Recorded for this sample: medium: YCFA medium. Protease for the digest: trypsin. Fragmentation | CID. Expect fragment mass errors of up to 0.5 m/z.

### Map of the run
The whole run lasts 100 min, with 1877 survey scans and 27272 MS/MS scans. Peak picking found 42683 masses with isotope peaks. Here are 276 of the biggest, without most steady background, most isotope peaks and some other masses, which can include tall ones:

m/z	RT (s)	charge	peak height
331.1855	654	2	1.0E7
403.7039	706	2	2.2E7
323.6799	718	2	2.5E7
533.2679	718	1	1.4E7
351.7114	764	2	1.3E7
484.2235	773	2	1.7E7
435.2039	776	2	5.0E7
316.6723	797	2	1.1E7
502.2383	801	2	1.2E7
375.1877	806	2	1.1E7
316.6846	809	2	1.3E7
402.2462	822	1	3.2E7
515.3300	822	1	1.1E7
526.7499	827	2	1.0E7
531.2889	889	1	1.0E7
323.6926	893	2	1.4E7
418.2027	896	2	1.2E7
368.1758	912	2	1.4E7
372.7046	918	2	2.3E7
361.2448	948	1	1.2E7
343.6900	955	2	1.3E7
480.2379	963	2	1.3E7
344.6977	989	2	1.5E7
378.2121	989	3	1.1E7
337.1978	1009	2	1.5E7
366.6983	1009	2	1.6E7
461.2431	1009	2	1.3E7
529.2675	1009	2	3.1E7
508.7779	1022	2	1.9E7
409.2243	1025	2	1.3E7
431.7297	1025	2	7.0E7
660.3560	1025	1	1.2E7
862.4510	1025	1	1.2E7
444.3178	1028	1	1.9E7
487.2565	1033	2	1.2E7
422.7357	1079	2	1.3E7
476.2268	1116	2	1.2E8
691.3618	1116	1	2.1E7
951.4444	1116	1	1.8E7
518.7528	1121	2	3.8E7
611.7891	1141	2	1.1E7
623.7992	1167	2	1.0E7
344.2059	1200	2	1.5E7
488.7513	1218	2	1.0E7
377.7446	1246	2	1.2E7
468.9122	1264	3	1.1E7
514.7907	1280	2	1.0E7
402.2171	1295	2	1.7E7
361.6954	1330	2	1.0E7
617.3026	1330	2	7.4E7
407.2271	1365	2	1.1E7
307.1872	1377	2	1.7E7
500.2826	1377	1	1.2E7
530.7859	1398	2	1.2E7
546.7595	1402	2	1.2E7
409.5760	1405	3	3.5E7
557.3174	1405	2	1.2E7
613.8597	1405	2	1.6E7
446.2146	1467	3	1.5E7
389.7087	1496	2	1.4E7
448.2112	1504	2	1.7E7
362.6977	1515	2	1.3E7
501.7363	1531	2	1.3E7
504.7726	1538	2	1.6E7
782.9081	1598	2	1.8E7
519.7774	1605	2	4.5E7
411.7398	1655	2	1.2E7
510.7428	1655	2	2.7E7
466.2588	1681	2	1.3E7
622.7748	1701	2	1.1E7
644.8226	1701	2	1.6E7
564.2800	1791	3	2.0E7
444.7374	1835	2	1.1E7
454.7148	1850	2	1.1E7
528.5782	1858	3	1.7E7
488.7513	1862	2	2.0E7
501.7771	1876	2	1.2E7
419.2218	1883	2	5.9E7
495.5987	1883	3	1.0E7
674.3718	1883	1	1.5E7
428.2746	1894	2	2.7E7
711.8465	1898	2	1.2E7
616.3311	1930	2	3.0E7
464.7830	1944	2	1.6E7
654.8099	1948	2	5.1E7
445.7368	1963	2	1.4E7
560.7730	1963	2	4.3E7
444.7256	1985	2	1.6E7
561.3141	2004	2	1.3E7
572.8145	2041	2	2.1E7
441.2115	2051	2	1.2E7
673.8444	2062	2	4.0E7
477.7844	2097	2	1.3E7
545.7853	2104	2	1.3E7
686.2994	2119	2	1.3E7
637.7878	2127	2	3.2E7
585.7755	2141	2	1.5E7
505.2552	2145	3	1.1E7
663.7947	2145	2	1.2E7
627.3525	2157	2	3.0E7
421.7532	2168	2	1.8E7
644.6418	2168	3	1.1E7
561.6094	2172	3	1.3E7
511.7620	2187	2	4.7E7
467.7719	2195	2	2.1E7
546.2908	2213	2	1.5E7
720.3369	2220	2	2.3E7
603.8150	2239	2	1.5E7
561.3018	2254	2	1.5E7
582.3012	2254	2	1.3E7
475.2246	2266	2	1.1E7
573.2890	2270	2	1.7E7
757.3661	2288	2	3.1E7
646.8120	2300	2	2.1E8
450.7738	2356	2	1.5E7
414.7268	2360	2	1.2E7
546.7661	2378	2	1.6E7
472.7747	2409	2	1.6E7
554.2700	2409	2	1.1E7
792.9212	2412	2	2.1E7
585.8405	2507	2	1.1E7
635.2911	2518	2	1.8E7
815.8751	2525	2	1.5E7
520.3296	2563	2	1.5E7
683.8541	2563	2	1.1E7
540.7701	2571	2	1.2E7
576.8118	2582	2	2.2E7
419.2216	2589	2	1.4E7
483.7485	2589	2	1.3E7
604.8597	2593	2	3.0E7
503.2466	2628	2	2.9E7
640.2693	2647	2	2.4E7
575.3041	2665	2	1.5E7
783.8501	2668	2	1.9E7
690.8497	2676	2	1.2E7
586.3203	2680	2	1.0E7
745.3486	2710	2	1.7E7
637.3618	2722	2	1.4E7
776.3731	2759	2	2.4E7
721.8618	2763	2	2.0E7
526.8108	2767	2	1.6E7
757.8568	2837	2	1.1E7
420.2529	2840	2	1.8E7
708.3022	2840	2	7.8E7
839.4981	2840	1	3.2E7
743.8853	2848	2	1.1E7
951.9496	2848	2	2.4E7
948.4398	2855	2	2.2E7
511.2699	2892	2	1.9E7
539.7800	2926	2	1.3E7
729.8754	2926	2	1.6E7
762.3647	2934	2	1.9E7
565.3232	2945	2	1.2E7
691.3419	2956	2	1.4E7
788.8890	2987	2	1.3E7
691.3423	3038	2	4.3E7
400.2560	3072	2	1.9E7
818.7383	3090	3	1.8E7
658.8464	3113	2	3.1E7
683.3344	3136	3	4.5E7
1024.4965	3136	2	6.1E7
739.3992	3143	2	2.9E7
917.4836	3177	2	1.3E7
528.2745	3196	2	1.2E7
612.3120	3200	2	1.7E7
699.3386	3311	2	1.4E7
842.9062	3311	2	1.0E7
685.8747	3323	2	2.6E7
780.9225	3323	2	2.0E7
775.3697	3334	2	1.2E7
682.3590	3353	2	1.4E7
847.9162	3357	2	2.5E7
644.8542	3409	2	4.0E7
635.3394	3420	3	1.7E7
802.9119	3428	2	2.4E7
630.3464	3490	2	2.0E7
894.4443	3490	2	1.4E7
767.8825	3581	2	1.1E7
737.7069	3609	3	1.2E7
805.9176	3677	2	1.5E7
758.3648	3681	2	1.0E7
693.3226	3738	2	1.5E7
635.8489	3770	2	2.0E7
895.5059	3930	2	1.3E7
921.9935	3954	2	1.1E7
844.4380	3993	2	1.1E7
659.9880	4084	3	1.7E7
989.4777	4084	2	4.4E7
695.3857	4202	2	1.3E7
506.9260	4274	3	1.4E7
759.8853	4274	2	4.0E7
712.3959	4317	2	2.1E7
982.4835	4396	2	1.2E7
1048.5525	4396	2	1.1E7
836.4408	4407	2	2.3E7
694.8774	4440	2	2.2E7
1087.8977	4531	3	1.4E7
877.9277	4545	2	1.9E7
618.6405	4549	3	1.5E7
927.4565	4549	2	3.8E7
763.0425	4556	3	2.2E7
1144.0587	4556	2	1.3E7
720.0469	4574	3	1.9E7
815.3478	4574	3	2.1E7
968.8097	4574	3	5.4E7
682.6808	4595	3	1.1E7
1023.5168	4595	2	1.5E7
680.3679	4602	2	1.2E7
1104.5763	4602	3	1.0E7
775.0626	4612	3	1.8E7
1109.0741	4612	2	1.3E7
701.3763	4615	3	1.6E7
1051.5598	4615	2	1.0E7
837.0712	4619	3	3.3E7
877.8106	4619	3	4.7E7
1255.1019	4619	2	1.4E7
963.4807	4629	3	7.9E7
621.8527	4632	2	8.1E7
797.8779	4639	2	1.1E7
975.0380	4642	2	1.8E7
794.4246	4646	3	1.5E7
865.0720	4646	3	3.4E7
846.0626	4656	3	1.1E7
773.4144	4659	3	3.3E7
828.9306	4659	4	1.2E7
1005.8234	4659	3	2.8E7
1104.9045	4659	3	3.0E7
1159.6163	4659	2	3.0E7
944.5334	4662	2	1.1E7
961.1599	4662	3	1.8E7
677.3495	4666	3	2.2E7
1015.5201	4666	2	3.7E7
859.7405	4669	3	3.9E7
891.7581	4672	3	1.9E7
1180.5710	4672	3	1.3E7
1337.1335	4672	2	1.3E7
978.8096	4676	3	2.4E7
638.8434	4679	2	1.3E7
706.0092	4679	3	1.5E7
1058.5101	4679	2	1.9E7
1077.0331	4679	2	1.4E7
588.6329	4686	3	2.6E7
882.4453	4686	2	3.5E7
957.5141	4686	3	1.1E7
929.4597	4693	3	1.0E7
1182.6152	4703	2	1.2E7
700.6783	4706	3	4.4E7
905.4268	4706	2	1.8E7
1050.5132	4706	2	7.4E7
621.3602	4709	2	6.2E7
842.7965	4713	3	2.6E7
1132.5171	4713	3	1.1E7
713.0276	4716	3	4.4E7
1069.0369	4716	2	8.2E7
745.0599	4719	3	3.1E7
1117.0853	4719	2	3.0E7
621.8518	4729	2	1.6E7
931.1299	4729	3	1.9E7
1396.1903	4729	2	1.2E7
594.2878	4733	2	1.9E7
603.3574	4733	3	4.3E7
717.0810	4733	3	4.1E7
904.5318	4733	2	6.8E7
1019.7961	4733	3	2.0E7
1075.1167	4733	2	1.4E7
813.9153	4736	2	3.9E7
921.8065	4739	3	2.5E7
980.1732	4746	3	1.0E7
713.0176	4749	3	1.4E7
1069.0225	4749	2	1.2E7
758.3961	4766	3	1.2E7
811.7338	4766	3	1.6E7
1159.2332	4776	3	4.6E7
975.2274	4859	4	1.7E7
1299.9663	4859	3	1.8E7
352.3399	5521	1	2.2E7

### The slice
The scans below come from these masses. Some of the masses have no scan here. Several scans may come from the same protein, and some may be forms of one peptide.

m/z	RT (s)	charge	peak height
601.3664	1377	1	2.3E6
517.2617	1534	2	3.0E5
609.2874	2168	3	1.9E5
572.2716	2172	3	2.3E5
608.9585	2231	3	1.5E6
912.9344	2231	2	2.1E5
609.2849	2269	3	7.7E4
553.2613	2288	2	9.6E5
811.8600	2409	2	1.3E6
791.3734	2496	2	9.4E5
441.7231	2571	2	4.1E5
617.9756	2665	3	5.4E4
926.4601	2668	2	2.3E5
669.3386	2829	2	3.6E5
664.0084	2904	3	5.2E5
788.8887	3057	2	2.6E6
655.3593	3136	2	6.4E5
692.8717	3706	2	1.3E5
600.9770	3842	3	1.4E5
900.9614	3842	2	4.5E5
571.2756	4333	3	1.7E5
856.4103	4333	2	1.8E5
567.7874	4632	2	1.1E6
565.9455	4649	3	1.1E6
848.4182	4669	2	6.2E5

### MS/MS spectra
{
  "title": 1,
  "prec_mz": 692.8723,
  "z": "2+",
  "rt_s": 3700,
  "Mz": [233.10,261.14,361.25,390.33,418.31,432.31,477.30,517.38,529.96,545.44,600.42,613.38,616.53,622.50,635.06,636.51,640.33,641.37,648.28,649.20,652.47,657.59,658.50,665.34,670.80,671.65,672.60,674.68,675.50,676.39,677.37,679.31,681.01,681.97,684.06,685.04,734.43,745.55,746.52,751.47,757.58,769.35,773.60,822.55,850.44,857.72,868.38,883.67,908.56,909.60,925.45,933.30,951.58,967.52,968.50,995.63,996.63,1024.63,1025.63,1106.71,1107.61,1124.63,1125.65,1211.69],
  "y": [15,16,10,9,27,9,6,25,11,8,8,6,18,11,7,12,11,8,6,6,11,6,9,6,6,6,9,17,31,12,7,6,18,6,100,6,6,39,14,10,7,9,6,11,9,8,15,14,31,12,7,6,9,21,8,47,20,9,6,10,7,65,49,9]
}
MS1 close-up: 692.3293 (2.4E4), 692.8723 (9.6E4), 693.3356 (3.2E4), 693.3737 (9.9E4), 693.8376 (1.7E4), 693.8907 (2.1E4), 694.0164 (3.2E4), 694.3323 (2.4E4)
Peptide matches:
#1 LFESYEVVGTLK - 99%
Protein: Xylulose kinase (xylB, A0A1M5ZXK1, Butyrivibrio fibrisolvens)
Peak identities:
y3	361.25
y4	418.31
y5	517.38
y6	616.53
y7	745.55
y8	908.56
y9	995.63
y10	1124.63
y11²⁺	636.51
b2	261.14
b3	390.33
b4	477.30
b5	640.33
b6	769.35
b7	868.38
b8	967.52
b9	1024.63
y10-H2O	1106.71
b6-H2O	751.47
b7-H2O	850.44
a2	233.10
parent-H2O²⁺	684.06
y7 13C	746.52
y8 13C	909.60
b8 13C	968.50
y9 13C	996.63
b9 13C	1025.63

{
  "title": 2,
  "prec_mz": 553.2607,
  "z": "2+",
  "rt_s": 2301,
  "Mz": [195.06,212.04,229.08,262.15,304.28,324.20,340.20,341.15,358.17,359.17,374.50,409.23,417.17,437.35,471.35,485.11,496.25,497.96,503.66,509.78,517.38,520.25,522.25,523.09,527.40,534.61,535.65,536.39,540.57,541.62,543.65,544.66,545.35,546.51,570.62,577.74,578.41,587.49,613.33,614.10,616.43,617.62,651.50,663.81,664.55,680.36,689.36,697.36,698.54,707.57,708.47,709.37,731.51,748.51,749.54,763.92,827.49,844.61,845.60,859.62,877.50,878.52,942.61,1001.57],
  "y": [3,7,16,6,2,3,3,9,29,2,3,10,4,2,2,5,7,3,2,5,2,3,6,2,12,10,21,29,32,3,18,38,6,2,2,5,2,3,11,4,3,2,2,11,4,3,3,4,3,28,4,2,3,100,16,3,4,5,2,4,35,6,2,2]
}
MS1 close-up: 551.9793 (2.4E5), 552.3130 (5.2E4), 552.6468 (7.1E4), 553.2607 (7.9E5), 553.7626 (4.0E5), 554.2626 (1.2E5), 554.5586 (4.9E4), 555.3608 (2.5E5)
Peptide matches:
#1 NNEPELFDK - 99%
Protein: Xylulose kinase (xylB, A0A1M5ZXK1, Butyrivibrio fibrisolvens)
Peak identities:
y2	262.15
y3	409.23
y4	522.25
y6	748.51
y7	877.50
y8²⁺	496.25
b2	229.08
b3	358.17
b6	697.36
b2-NH3	212.04
b3-H2O	340.20
b3-NH3	341.15
b6-NH3	680.36
parent-H2O²⁺	544.66
b3 13C	359.17
y4 13C	523.09
y6 13C	749.54
y7 13C	878.52

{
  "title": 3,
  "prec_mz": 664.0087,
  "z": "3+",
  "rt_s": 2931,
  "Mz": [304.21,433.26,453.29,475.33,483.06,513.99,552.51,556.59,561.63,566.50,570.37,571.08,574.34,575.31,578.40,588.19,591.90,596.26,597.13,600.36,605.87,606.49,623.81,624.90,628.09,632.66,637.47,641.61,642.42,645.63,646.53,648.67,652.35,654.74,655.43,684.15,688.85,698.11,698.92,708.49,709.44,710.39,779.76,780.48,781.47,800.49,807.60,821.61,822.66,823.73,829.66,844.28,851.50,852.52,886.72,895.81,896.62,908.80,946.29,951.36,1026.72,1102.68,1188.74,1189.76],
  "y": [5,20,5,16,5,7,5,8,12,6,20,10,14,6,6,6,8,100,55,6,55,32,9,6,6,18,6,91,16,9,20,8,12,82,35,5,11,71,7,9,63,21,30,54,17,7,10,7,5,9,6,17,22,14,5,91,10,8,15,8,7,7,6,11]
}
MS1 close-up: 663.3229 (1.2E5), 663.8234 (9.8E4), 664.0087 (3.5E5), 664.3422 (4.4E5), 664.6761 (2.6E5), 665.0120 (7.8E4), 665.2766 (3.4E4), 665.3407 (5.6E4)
Peptide matches:
#1 VTGSTKPEPELAALYEER - 99%
Protein: Xylulose kinase (xylB, A0A1M5ZXK1, Butyrivibrio fibrisolvens)
Peak identities:
y2	304.21
y3	433.26
y4	596.26
y5	709.44
y6	780.48
y7	851.50
y8²⁺	483.06
y14²⁺	823.73
y16²⁺	895.81
y17²⁺	946.29
b6	574.34
b8	800.49
b10²⁺	513.99
b11²⁺	570.37
b12²⁺	605.87
b13²⁺	641.61
b14²⁺	698.11
b15²⁺	779.76
b16²⁺	844.28
b17²⁺	908.80
b14-H2O²⁺	688.85
b6 13C	575.31
y5 13C	710.39
y6 13C	781.47
y7 13C	852.52

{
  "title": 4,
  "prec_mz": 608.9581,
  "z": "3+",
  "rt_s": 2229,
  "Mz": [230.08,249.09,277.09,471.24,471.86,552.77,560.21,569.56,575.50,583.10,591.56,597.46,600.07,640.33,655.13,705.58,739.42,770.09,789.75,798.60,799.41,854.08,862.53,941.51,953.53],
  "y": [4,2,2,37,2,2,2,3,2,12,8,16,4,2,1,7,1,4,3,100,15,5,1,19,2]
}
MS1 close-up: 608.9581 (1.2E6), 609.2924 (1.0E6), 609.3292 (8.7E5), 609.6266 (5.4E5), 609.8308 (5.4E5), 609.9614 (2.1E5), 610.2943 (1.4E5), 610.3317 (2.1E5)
Peptide matches:
#1 TQGETDYLNNEIGKDK - 90%
Protein: Xylulose kinase (xylB, A0A1M5ZXK1, Butyrivibrio fibrisolvens)
Peak identities:
y10²⁺	597.46
y12²⁺	705.58
y13²⁺	770.09
y14²⁺	798.60
y15³⁺	575.50
b2	230.08

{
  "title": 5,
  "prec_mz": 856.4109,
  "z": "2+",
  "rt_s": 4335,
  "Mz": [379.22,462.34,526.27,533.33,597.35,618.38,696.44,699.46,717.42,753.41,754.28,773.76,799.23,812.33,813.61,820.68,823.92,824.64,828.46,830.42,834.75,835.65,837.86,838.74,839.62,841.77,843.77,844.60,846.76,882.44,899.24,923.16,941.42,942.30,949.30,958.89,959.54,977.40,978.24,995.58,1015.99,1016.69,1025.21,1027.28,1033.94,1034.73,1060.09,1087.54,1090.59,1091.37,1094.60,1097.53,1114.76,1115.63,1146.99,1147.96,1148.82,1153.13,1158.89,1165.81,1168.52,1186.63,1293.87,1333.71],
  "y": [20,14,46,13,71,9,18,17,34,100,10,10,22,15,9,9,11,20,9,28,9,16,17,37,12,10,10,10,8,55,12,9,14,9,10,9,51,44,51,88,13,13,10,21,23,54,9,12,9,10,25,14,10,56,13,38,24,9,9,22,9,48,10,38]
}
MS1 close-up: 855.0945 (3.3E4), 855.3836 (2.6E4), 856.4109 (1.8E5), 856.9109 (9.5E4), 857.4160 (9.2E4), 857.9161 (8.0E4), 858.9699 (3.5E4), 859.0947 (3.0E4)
Peptide matches:
#1 ADMTQAVLEGVAFGM[Oxidation]R - 99%
Protein: Xylulose kinase (xylB, A0A1M5ZXK1, Butyrivibrio fibrisolvens)
Peak identities:
y3	379.22
y4	526.27
y5	597.35
y6	696.44
y7	753.41
y8	882.44
y9	995.58
y10	1094.60
b6	618.38
b7	717.42
b8	830.42
b9	959.54
b11	1115.63
b12	1186.63
b13	1333.71
b7-H2O	699.46
b9-H2O	941.42
b11-H2O	1097.53
y7 13C	754.28
b9-H2O 13C	942.30

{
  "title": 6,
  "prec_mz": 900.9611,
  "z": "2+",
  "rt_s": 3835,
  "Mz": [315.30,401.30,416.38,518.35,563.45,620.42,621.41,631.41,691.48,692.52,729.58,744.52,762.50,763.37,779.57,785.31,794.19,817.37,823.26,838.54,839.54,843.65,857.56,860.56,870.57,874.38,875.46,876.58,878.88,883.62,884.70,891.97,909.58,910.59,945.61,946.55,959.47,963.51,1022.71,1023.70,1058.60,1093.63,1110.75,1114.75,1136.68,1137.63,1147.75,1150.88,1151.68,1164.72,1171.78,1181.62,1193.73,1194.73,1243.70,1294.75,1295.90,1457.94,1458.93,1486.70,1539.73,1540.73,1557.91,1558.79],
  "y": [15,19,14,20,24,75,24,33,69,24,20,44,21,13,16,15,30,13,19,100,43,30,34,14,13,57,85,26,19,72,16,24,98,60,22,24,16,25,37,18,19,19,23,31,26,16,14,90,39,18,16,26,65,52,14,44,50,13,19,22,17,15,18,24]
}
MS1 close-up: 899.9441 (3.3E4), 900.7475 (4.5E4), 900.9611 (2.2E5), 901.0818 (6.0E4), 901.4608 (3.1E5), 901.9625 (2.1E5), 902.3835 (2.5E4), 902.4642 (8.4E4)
Peptide matches:
#1 LTEYTGNIAFAGFTAPK - 99%
Protein: Xylulose kinase (xylB, A0A1M5ZXK1, Butyrivibrio fibrisolvens)
Peak identities:
y3	315.30
y4	416.38
y5	563.45
y6	620.42
y7	691.48
y8	838.54
y9	909.58
y10	1022.71
y11	1136.68
y12	1193.73
y13	1294.75
y14	1457.94
y14²⁺	729.58
y15²⁺	794.19
b7	779.57
b9	963.51
b10	1110.75
b11	1181.62
b14	1486.70
b15	1557.91
b7-NH3	762.50
b8-NH3	875.46
b9-H2O	945.61
b9-NH3	946.55
b10-NH3	1093.63
b11-NH3	1164.72
b15-H2O	1539.73
parent-H2O²⁺	891.97
y6 13C	621.41
y7 13C	692.52
b7-NH3 13C	763.37
y8 13C	839.54
b8-NH3 13C	876.58
y9 13C	910.59
y10 13C	1023.70
y11 13C	1137.63
y12 13C	1194.73
b15-H2O 13C	1540.73

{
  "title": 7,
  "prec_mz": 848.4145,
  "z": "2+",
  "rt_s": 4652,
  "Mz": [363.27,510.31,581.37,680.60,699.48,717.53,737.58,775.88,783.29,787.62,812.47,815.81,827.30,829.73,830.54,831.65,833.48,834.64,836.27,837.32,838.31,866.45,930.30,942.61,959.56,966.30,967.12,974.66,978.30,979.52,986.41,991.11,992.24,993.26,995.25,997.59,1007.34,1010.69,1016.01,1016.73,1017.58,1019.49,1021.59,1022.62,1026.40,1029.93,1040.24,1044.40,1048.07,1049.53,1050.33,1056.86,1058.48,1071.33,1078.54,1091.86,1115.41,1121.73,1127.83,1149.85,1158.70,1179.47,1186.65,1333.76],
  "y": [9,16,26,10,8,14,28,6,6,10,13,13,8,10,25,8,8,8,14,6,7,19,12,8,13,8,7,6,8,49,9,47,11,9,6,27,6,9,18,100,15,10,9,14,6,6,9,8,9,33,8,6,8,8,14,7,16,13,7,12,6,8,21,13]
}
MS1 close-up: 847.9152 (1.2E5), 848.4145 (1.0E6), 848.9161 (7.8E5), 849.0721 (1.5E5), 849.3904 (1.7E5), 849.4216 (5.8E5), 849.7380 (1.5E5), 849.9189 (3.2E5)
Relative to scan 5, the neutral mass is about 15.99 Da lighter. The peaks in common include scan 5's b7, b8, b9, b12 and b13. Shifted by that mass: scan 5's y3 to 363.27, y4 to 510.31, y5 to 581.37, y6 to 680.60, y7 to 737.58.
Peptide matches:
#1 ADMTQAVLEGVAFGMR - 99%
Protein: Xylulose kinase (xylB, A0A1M5ZXK1, Butyrivibrio fibrisolvens)
Peak identities:
y3	363.27
y4	510.31
y5	581.37
y6	680.60
y7	737.58
y8	866.45
y9	979.52
y10	1078.54
y11	1149.85
b7	717.53
b8	830.54
b9	959.56
b10	1016.73
b12	1186.65
b13	1333.76
b7-H2O	699.48
b8-H2O	812.47
b9-NH3	942.61
a12	1158.70
b8 13C	831.65
b10 13C	1017.58

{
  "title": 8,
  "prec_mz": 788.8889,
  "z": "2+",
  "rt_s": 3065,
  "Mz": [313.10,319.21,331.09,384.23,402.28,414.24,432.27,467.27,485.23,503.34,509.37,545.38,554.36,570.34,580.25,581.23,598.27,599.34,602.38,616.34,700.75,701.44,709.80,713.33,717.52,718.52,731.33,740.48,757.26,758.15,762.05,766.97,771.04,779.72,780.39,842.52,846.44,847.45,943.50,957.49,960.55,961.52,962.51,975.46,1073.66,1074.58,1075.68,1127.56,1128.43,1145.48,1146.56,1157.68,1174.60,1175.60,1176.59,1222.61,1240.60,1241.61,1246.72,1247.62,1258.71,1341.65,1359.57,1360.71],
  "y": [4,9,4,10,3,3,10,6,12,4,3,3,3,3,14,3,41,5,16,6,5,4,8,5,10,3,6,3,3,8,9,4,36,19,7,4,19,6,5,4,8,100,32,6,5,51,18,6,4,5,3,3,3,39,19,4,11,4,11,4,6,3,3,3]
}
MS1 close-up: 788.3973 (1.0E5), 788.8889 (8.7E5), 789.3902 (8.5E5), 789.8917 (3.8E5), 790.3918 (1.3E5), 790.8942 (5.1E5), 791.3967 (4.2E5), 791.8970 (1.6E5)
Peptide matches: unidentified

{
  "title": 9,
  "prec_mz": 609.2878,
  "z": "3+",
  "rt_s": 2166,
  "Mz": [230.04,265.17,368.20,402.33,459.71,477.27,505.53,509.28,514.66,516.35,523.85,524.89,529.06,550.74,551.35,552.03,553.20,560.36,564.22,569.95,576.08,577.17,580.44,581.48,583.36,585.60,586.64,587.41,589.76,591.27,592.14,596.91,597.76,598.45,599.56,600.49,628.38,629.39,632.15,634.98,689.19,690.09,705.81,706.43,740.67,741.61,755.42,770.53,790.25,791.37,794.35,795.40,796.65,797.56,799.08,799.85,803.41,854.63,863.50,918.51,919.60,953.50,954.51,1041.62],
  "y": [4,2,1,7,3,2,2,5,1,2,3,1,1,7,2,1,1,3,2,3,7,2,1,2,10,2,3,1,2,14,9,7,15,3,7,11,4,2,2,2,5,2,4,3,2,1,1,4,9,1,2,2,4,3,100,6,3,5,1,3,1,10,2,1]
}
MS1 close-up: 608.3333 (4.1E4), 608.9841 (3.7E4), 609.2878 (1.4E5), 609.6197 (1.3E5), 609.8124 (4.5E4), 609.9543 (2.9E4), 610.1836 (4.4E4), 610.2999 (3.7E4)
Relative to scan 4, the neutral mass is about 0.99 Da heavier. The peaks in common include that scan's b2, y10²⁺, y12²⁺, y13²⁺ and y14²⁺.
Peptide matches:
#1 TQGETDYLN[Deamidated]NEIGKDK - 90%
#2 TQGETDYLNN[Deamidated]EIGKDK - 5%
Localization is not certain.
Protein: Xylulose kinase (xylB, A0A1M5ZXK1, Butyrivibrio fibrisolvens)
Peak identities, assuming the first:
y6	689.19
y7	803.41
y7²⁺	402.33
y8	918.51
y8²⁺	459.71
y9²⁺	516.35
y10²⁺	597.76
y12²⁺	705.81
y13²⁺	770.53
y14²⁺	799.08
b2	230.04
y14-H2O²⁺ or y14-NH3²⁺	790.25
y6 13C	690.09
y8 13C	919.60

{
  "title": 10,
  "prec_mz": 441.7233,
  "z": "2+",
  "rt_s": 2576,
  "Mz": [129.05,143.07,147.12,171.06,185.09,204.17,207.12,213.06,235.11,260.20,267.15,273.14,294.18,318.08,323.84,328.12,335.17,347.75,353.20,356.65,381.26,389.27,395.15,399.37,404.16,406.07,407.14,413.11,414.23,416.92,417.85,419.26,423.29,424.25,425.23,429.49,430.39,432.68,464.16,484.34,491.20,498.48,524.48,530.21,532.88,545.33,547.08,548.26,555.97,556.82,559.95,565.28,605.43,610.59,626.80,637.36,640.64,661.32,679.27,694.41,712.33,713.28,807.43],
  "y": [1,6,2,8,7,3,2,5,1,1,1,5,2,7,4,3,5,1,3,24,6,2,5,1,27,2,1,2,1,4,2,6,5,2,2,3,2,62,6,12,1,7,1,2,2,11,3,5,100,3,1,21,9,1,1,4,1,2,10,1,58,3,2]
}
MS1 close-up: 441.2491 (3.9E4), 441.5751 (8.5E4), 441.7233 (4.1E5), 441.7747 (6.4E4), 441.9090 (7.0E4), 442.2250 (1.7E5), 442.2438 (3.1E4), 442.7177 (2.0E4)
Peptide matches:
#1 GLFTEMKG - 99%
Protein: Xylulose kinase (xylB, A0A1M5ZXK1, Butyrivibrio fibrisolvens)
Peak identities:
y2	204.17
y3	335.17
y4	464.16
y5	565.28
y6	712.33
y6²⁺	356.65
b2	171.06
b4	419.26
b6	679.27
b6-H2O	661.32
a2	143.07
b7²⁺ or y7-H2O²⁺	404.16
parent-H2O²⁺	432.68
y6 13C	713.28

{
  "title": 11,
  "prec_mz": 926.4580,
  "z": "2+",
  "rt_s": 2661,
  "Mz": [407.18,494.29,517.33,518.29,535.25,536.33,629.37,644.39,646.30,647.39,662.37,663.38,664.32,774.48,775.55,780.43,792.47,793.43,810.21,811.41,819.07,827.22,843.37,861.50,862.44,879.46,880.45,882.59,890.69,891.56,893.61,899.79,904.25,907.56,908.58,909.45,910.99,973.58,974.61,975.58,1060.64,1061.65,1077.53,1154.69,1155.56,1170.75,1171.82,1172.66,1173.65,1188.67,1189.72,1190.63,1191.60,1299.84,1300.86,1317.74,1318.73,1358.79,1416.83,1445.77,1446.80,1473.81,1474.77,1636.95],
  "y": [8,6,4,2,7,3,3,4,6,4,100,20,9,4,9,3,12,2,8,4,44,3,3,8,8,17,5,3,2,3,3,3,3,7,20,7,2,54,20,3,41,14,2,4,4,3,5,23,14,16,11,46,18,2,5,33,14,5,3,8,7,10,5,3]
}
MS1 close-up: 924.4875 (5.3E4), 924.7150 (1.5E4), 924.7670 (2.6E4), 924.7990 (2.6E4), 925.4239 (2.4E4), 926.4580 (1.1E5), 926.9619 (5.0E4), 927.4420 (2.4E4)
Peptide matches:
#1 SQYGVEQSPTLPASPYK - 99%
Protein: Uncharacterized protein (SAMN02745229_00046, A0A1M5PNP3, Butyrivibrio fibrisolvens)
Peak identities:
y3	407.18
y4	494.29
y6	662.37
y7	775.55
y9	973.58
y10	1060.64
y11	1188.67
y12	1317.74
y13	1416.83
y14	1473.81
y15	1636.95
y15²⁺	819.07
b5	535.25
b6	664.32
b7	792.47
b8	879.46
b10	1077.53
b11	1190.63
b13	1358.79
b14	1445.77
y6-H2O	644.39
y11-H2O	1170.75
y12-H2O	1299.84
y15-H2O²⁺	810.21
b5-H2O	517.33
b6-H2O	646.30
b7-H2O	774.48
b8-H2O	861.50
b11-H2O	1172.66
b5 13C	536.33
y6 13C	663.38
b7 13C	793.43
b8 13C	880.45
y9 13C	974.61
y10 13C	1061.65
b11-H2O 13C	1173.65
y11 13C	1189.72
b11 13C	1191.60
y12 13C	1318.73
b14 13C	1446.80
y14 13C	1474.77

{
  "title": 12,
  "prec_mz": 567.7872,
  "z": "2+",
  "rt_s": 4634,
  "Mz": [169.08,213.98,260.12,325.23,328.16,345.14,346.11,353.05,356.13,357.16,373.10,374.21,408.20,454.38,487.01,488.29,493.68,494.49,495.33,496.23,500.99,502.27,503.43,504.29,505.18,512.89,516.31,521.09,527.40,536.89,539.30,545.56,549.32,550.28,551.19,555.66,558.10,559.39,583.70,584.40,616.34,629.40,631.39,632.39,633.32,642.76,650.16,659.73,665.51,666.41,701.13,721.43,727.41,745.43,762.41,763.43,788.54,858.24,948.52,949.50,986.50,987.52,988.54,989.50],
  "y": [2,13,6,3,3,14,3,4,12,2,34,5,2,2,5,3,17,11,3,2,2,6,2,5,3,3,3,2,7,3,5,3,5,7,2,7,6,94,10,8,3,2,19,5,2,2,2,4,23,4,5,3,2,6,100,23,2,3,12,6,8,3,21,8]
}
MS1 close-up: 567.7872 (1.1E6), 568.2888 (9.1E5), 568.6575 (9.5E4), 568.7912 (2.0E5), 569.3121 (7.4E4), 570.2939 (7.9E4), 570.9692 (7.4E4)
Peptide matches:
#1 WWMEEILK - 99%
Protein: Xylulose kinase (xylB, A0A1M5ZXK1, Butyrivibrio fibrisolvens)
Peak identities:
y2	260.12
y4	502.27
y5	631.39
y6	762.41
y7	948.52
b3	504.29
b7	988.54
y6-NH3	745.43
a2	345.14
y3-NH3 or b2-NH3	356.13
b2 or y3	373.10
y4 13C	503.43
y5 13C	632.39
y6 13C	763.43
y7 13C	949.50
b7 13C	989.50

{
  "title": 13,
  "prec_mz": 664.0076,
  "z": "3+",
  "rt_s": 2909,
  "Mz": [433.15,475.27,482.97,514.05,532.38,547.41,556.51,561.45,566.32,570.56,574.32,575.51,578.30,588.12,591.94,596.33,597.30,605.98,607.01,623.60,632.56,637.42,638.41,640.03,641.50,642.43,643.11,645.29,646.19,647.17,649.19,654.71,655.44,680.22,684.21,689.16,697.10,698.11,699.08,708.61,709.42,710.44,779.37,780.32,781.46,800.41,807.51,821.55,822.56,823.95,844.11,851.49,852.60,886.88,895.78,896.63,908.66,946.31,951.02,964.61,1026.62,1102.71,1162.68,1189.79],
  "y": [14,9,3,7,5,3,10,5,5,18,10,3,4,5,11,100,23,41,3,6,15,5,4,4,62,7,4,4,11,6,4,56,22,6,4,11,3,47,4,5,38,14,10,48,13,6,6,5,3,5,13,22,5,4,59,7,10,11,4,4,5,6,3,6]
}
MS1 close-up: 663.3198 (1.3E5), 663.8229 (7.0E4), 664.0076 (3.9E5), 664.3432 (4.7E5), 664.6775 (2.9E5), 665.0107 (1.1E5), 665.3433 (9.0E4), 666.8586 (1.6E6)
Same precursor as scan 3 and at about the same time. Recurring here: scan 3's b17²⁺, y3, y4, y5, y6, y7, y16²⁺ and y17²⁺.
Peptide matches:
#1 VTGSTKPEPELAALYEER - 99%
Protein: Xylulose kinase (xylB, A0A1M5ZXK1, Butyrivibrio fibrisolvens)
Peak identities:
y3	433.15
y4	596.33
y5	709.42
y6	780.32
y7	851.49
y8	964.61
y9²⁺	547.41
y16²⁺	895.78
y17²⁺	946.31
b6	574.32
b8	800.41
b10	1026.62
b11²⁺	570.56
b12²⁺	605.98
b13²⁺	641.50
b14²⁺	698.11
b15²⁺	779.37
b16²⁺	844.11
b17²⁺	908.66
b13-H2O²⁺	632.56
b14-H2O²⁺	689.16
b6 13C	575.51
y4 13C	597.30
y5 13C	710.44
y6 13C	781.46
y7 13C	852.60

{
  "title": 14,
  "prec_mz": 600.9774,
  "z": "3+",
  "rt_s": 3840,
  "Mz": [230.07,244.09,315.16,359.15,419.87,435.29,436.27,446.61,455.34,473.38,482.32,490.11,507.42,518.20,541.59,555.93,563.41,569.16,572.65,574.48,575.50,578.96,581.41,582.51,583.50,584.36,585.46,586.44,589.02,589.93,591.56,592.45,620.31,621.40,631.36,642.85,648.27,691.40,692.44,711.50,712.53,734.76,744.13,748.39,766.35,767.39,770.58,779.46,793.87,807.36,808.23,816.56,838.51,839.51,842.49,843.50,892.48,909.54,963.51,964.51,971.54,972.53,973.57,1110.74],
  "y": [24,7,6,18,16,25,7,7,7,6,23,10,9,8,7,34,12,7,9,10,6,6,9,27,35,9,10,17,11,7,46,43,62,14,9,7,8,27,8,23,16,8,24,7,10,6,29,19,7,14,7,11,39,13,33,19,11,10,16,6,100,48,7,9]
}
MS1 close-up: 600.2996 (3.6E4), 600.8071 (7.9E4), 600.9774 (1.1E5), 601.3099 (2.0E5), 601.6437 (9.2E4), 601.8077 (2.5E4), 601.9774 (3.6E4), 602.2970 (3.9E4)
The same neutral mass as scan 6, at another charge and at about the same time. Recurring here: scan 6's b9, y3, y5, y6, y7, y8, y9 and y15²⁺.
Peptide matches:
#1 LTEYTGNIAFAGFTAPK - 99%
Protein: Xylulose kinase (xylB, A0A1M5ZXK1, Butyrivibrio fibrisolvens)
Peak identities:
y2	244.09
y3	315.16
y5	563.41
y6	620.31
y7	691.40
y8	838.51
y8²⁺	419.87
y9	909.54
y9²⁺	455.34
y15²⁺	793.87
b8	892.48
b9	963.51
b9²⁺	482.32
b10²⁺	555.93
b11²⁺	591.56
b14²⁺	744.13
b9-H2O²⁺	473.38
b11-H2O²⁺	582.51
b15-H2O²⁺	770.58
b7 or b15²⁺	779.46
y6 13C	621.40
y7 13C	692.44
y8 13C	839.51
b9 13C	964.51

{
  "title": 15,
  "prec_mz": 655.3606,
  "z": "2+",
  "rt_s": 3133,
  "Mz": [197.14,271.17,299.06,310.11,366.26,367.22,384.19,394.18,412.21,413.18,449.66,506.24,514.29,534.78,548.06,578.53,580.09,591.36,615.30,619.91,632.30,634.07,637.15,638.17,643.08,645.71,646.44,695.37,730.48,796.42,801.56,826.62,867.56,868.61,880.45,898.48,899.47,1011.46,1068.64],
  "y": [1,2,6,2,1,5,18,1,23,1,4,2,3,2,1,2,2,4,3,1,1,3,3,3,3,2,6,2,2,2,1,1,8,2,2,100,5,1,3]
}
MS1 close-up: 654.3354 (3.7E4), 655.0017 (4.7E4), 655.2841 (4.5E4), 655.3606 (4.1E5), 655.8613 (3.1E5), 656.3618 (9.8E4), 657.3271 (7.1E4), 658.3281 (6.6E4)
Peptide matches:
#1 GALGLPADTPLER - 99%
Protein: Ion-translocating oxidoreductase complex subunit E (rnfE, A0A1M6EHJ5, Butyrivibrio fibrisolvens)
Peak identities:
y4	514.29
y5	615.30
y6	730.48
y8	898.48
y8²⁺	449.66
y10	1068.64
y11²⁺	591.36
b4	299.06
b5	412.21
b8	695.37
b9	796.42
y8-H2O	880.45
a4	271.17
a5	384.19
parent-H2O²⁺	646.44
b5 13C	413.18
y8 13C	899.47

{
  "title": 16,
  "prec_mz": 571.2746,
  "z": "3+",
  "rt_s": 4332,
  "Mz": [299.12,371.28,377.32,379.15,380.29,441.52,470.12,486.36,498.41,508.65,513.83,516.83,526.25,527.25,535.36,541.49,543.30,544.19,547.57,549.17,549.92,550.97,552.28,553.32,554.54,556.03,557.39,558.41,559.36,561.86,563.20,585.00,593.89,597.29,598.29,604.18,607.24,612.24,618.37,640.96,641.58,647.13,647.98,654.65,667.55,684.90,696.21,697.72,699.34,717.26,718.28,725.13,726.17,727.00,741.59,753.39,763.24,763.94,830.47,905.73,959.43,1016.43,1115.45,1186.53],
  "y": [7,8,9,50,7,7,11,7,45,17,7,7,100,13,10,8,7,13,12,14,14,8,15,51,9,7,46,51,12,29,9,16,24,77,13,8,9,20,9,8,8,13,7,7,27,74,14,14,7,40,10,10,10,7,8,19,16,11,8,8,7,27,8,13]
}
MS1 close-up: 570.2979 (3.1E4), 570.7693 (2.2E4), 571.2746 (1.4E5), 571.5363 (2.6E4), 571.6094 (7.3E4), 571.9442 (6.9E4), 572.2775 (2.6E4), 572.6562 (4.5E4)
The same neutral mass as scan 5, in a different charge state and at about the same time. Recurring here: that scan's b8, b9, b11, b12, y3, y4, y5 and y7.
Peptide matches:
#1 ADMTQAVLEGVAFGM[Oxidation]R - 99%
Protein: Xylulose kinase (xylB, A0A1M5ZXK1, Butyrivibrio fibrisolvens)
Peak identities:
y3	379.15
y4	526.25
y5	597.29
y5²⁺	299.12
y7	753.39
y7²⁺	377.32
y9²⁺	498.41
y13²⁺	697.72
y14²⁺	763.24
b6	618.37
b7	717.26
b8	830.47
b9	959.43
b10	1016.43
b10²⁺	508.65
b11	1115.45
b11²⁺	558.41
b12	1186.53
b12²⁺	593.89
b13²⁺	667.55
b7-H2O	699.34
b12-H2O²⁺	585.00
y6 or b14²⁺	696.21
y3 13C	380.29
y4 13C	527.25
y5 13C	598.29
b7 13C	718.28

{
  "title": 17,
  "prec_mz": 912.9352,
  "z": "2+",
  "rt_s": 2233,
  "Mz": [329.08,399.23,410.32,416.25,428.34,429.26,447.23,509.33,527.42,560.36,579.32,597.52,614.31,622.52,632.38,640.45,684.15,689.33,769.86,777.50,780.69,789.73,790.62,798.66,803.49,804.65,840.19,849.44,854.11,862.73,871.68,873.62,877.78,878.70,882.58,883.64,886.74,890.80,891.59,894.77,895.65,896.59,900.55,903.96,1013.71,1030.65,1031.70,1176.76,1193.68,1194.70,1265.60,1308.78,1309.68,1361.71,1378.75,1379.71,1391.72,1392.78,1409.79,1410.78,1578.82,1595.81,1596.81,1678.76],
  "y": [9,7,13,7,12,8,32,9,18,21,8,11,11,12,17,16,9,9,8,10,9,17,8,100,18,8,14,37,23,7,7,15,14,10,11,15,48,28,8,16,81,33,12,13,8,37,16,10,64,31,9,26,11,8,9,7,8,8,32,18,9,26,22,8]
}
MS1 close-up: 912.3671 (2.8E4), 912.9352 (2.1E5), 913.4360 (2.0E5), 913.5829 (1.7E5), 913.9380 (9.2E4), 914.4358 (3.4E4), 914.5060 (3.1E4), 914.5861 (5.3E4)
The same neutral mass as scan 4, at another charge and at about the same time. Shared peaks include scan 4's y10²⁺, y13²⁺ and y14²⁺.
Peptide matches:
#1 TQGETDYLNNEIGKDK - 99%
Protein: Xylulose kinase (xylB, A0A1M5ZXK1, Butyrivibrio fibrisolvens)
Peak identities:
y4	447.23
y5	560.36
y6	689.33
y7	803.49
y9	1030.65
y10	1193.68
y10²⁺	597.52
y11	1308.78
y12	1409.79
y13²⁺	769.86
y14	1595.81
y14²⁺	798.66
y15²⁺	862.73
b4	416.25
b6	632.38
b11	1265.60
b12	1378.75
b15	1678.76
b15²⁺	840.19
y8-NH3	900.55
y12-H2O	1391.72
y12-NH3	1392.78
y14-NH3	1578.82
b4-NH3	399.23
b6-H2O	614.31
b7-H2O	777.50
b12-NH3	1361.71
parent-H2O²⁺	903.96
y7 13C	804.65
y9 13C	1031.70
y10 13C	1194.70
y11 13C	1309.68
b12 13C	1379.71
y12 13C	1410.78
y14 13C	1596.81

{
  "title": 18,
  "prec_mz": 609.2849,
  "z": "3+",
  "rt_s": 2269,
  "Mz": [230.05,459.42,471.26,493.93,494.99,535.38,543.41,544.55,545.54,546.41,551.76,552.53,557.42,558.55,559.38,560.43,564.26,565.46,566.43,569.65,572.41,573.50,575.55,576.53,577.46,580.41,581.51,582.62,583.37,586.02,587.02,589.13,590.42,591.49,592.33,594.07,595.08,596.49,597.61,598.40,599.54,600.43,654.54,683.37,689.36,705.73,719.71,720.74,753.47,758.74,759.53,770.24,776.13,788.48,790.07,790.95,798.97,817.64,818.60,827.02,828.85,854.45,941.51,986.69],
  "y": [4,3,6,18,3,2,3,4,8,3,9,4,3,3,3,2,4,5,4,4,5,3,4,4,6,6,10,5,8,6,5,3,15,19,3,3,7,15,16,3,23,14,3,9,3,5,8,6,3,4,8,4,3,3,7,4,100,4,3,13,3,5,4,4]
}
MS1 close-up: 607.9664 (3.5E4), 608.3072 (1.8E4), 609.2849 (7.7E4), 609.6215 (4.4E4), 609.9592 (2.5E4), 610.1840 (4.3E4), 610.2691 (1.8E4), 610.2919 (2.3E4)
Peptide matches:
#1 TQGETDYLNN[Deamidated]EIGKDK - 35%
#2 TQGETDYLN[Deamidated]NEIGKDK - 25%
Localization is not certain.
Protein: Xylulose kinase (xylB, A0A1M5ZXK1, Butyrivibrio fibrisolvens), if the peptide is right
Peak identities, assuming the first:
y6	689.36
y10²⁺	597.61
y14²⁺	798.97
b2	230.05

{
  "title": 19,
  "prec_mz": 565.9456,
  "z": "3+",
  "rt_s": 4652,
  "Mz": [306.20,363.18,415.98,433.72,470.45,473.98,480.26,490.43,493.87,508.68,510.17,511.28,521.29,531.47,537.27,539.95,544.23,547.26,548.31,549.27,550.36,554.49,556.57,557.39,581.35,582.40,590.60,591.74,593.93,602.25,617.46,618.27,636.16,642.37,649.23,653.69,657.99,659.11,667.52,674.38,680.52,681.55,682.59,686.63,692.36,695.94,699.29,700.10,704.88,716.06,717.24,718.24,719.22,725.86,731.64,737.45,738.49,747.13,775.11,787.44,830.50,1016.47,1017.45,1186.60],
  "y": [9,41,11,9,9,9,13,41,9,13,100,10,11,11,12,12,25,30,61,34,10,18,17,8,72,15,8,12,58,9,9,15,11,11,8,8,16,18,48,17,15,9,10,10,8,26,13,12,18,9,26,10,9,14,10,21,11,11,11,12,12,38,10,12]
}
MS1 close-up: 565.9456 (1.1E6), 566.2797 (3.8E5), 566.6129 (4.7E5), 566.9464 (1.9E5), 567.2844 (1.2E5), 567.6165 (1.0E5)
The same neutral mass as scan 7, in a different charge state and at about the same time. Shared peaks include that scan's b8, b10, b12, y3, y4, y5 and y7.
Peptide matches:
#1 ADMTQAVLEGVAFGMR - 99%
Protein: Xylulose kinase (xylB, A0A1M5ZXK1, Butyrivibrio fibrisolvens)
Peak identities:
y2	306.20
y3	363.18
y4	510.17
y5	581.35
y7	737.45
y8²⁺	433.72
y9²⁺	490.43
y10²⁺	539.95
b5	547.26
b6	618.27
b8	830.50
b8²⁺	415.98
b9²⁺	480.26
b10	1016.47
b10²⁺	508.68
b12	1186.60
b12²⁺	593.93
b13²⁺	667.52
b14²⁺	695.94
b7-H2O	699.29
y4 13C	511.28
y5 13C	582.40
y7 13C	738.49
b10 13C	1017.45

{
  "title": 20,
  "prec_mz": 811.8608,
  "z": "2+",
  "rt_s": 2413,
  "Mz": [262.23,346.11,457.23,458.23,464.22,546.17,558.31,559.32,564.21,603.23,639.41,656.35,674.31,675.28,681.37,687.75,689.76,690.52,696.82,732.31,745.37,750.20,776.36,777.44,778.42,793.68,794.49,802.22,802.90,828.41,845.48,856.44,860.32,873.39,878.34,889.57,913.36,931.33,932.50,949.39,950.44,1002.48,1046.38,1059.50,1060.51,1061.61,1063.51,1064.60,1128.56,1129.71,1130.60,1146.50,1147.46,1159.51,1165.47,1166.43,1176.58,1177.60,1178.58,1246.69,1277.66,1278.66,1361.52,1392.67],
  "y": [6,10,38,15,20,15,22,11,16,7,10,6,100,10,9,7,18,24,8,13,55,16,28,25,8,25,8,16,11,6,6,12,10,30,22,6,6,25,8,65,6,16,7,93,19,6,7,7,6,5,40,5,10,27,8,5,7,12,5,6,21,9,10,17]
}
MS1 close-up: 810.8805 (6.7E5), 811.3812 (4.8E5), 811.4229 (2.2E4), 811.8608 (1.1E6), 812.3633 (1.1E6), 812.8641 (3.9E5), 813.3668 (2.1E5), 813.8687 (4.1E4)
Peptide matches:
#1 TEDFAGEQAPISDDK - 99%
Protein: Xylulose kinase (xylB, A0A1M5ZXK1, Butyrivibrio fibrisolvens)
Peak identities:
y2	262.23
y4	464.22
y6	674.31
y7	745.37
y8	873.39
y9	1002.48
y10	1059.50
y11	1130.60
y12	1277.66
y12²⁺	639.41
y13	1392.67
y13²⁺	696.82
b3	346.11
b5	564.21
b7	750.20
b8	878.34
b9	949.39
b10	1046.38
b11	1159.51
b12	1246.69
b13	1361.52
y6-H2O	656.35
y8-NH3	856.44
b5-H2O	546.17
b6-H2O	603.23
b7-H2O	732.31
b8-H2O	860.32
b9-H2O	931.33
parent-H2O²⁺	802.90
y6 13C	675.28
b9-H2O 13C	932.50
b9 13C	950.44
y10 13C	1060.51
y12 13C	1278.66

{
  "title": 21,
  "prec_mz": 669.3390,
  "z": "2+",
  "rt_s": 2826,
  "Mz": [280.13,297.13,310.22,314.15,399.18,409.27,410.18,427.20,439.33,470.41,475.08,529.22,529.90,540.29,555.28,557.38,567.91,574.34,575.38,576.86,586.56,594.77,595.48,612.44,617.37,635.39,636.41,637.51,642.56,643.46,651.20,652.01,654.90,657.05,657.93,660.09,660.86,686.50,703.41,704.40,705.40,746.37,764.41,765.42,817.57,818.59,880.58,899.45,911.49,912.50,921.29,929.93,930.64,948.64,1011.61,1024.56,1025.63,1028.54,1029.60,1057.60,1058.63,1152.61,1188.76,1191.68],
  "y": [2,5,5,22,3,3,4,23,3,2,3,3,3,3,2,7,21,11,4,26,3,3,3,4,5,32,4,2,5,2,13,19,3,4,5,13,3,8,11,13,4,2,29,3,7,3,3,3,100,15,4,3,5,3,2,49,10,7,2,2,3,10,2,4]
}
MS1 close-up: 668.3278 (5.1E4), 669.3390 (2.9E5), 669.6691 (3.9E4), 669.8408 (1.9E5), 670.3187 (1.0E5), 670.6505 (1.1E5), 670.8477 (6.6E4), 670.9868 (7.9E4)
Peptide matches:
#1 NAQIFEPVEYK - 99%
Protein: Uncharacterized protein (SAMN02745229_00046, A0A1M5PNP3, Butyrivibrio fibrisolvens)
Peak identities:
y2	310.22
y3	439.33
y5	635.39
y6	764.41
y7	911.49
y8	1024.56
y9	1152.61
y9²⁺	576.86
y10²⁺	612.44
b3	314.15
b4	427.20
b5	574.34
b6	703.41
b8	899.45
b9	1028.54
b10	1191.68
y5-H2O	617.37
y6-H2O	746.37
y9-H2O²⁺	567.91
b3-NH3	297.13
b4-H2O	409.27
b4-NH3	410.18
b5-NH3	557.38
a4	399.18
b5 13C	575.38
y5 13C	636.41
y6 13C	765.42
y7 13C	912.50
y8 13C	1025.63
b9 13C	1029.60

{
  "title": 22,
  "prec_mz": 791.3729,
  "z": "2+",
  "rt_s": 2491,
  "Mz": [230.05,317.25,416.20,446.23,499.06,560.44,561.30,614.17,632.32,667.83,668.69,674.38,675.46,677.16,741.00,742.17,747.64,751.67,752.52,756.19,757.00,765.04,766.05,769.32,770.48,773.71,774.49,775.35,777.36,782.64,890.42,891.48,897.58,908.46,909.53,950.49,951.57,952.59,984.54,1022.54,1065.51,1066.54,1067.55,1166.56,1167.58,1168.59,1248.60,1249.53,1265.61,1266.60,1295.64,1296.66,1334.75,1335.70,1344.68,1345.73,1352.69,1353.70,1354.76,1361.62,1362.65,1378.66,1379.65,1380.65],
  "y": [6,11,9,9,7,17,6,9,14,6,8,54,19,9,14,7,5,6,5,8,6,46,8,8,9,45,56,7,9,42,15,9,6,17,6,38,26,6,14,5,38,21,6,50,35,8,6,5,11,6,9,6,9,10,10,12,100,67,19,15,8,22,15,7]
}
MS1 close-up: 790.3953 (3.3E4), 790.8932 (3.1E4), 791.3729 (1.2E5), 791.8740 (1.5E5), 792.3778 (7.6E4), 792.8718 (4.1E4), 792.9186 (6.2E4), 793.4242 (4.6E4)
Against scan 17, this peptide measures about 243.12 Da lighter. Shared peaks include scan 17's b4, b6, b11 and b12. Shifted by that mass: that scan's y5 to 317.25 (y3 here), y6 to 446.23 (y4 here), y7 to 560.44 (y5 here), y10 to 950.49 (y8 here), y11 to 1065.51 (y9 here).
Peptide matches:
#1 TQGETDYLNNEIGK - 99%
Protein: Xylulose kinase (xylB, A0A1M5ZXK1, Butyrivibrio fibrisolvens)
Peak identities:
y3	317.25
y4	446.23
y5	560.44
y6	674.38
y8	950.49
y9	1065.51
y10	1166.56
y11	1295.64
y12	1352.69
y12²⁺	677.16
y13²⁺	741.00
b2	230.05
b4	416.20
b6	632.32
b8	908.46
b9	1022.54
b11	1265.61
b12	1378.66
y7-H2O	769.32
y7-NH3	770.48
y12-H2O	1334.75
y12-NH3	1335.70
y12-H2O²⁺	667.83
b6-H2O	614.17
b7-H2O	777.36
b8-H2O	890.42
b11-NH3	1248.60
b12-NH3	1361.62
parent-H2O²⁺	782.64
y5 13C	561.30
y6 13C	675.46
b8-H2O 13C	891.48
b8 13C	909.53
y8 13C	951.57
y9 13C	1066.54
y10 13C	1167.58
b11-NH3 13C	1249.53
b11 13C	1266.60
y11 13C	1296.66
y12 13C	1353.70
b12-NH3 13C	1362.65
b12 13C	1379.65

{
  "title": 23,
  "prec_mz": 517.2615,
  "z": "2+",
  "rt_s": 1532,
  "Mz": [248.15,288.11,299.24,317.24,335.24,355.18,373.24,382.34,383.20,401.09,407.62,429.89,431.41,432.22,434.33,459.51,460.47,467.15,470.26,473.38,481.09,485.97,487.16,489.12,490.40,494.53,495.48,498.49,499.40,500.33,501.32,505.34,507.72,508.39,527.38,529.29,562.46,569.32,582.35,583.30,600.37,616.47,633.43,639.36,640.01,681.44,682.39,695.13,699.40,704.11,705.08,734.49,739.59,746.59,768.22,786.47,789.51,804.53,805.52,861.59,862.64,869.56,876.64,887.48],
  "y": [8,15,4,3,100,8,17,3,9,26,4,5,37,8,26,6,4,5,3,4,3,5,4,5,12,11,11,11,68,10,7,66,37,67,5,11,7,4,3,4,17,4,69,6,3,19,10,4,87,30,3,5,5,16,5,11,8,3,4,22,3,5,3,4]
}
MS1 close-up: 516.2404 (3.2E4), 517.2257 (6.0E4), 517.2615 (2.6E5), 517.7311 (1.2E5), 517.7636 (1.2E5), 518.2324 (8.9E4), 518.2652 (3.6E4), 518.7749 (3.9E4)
Peptide matches:
#1 GDDLQAVSTK - 99%
Protein: Uncharacterized protein (SAMN02745229_00046, A0A1M5PNP3, Butyrivibrio fibrisolvens)
Peak identities:
y2	248.15
y3	335.24
y4	434.33
y5	505.34
y6	633.43
y7	746.59
y8	861.59
y8²⁺	431.41
b3	288.11
b4	401.09
b5	529.29
b6	600.37
b7	699.40
b8	786.47
b9	887.48
y6-NH3	616.47
b4-H2O	383.20
b6-H2O	582.35
b6-NH3	583.30
b7-H2O	681.44
b9-H2O	869.56
a4	373.24
parent-H2O²⁺	508.39
y8 13C	862.64

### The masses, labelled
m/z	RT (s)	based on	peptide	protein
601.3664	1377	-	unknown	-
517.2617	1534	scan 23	GDDLQAVSTK	Uncharacterized protein (A0A1M5PNP3)
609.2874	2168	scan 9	TQGETDYLN[Deamidated]NEIGKDK (site uncertain)	xylB
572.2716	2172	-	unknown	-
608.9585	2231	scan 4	TQGETDYLNNEIGKDK	xylB
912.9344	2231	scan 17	TQGETDYLNNEIGKDK	xylB
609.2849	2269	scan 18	TQGETDYLNN[Deamidated]EIGKDK (only a guess)	xylB, if the peptide is right
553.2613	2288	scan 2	NNEPELFDK	xylB
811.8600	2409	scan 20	TEDFAGEQAPISDDK	xylB
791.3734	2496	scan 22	TQGETDYLNNEIGK	xylB
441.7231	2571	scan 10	GLFTEMKG	xylB
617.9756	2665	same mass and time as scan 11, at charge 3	SQYGVEQSPTLPASPYK	Uncharacterized protein (A0A1M5PNP3)
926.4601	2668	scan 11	SQYGVEQSPTLPASPYK	Uncharacterized protein (A0A1M5PNP3)
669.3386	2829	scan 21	NAQIFEPVEYK	Uncharacterized protein (A0A1M5PNP3)
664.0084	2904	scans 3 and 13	VTGSTKPEPELAALYEER	xylB
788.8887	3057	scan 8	unknown	-
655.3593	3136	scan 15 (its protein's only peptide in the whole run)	GALGLPADTPLER	rnfE (rests on one peptide)
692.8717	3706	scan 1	LFESYEVVGTLK	xylB
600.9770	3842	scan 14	LTEYTGNIAFAGFTAPK	xylB
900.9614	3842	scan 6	LTEYTGNIAFAGFTAPK	xylB
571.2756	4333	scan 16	ADMTQAVLEGVAFGM[Oxidation]R	xylB
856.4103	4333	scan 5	ADMTQAVLEGVAFGM[Oxidation]R	xylB
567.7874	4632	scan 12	WWMEEILK	xylB
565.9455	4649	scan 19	ADMTQAVLEGVAFGMR	xylB
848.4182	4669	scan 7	ADMTQAVLEGVAFGMR	xylB

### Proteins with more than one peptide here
- Scans 1, 2, 3, 4, 5, 6, 7, 9, 10, 12, 13, 14, 16, 17, 19, 20 and 22: 10 peptides of Xylulose kinase (xylB, A0A1M5ZXK1, Butyrivibrio fibrisolvens). These scans cover residues 102-134, 140-148, 205-216, 303-325, 363-378, 455-472 and 485-492 of its 492 residues. Scan 18 may belong here too.
- Scans 11, 21 and 23: 3 peptides of Uncharacterized protein (SAMN02745229_00046, A0A1M5PNP3, Butyrivibrio fibrisolvens). These scans cover residues 90-100, 319-335 and 509-518 of its 556 residues.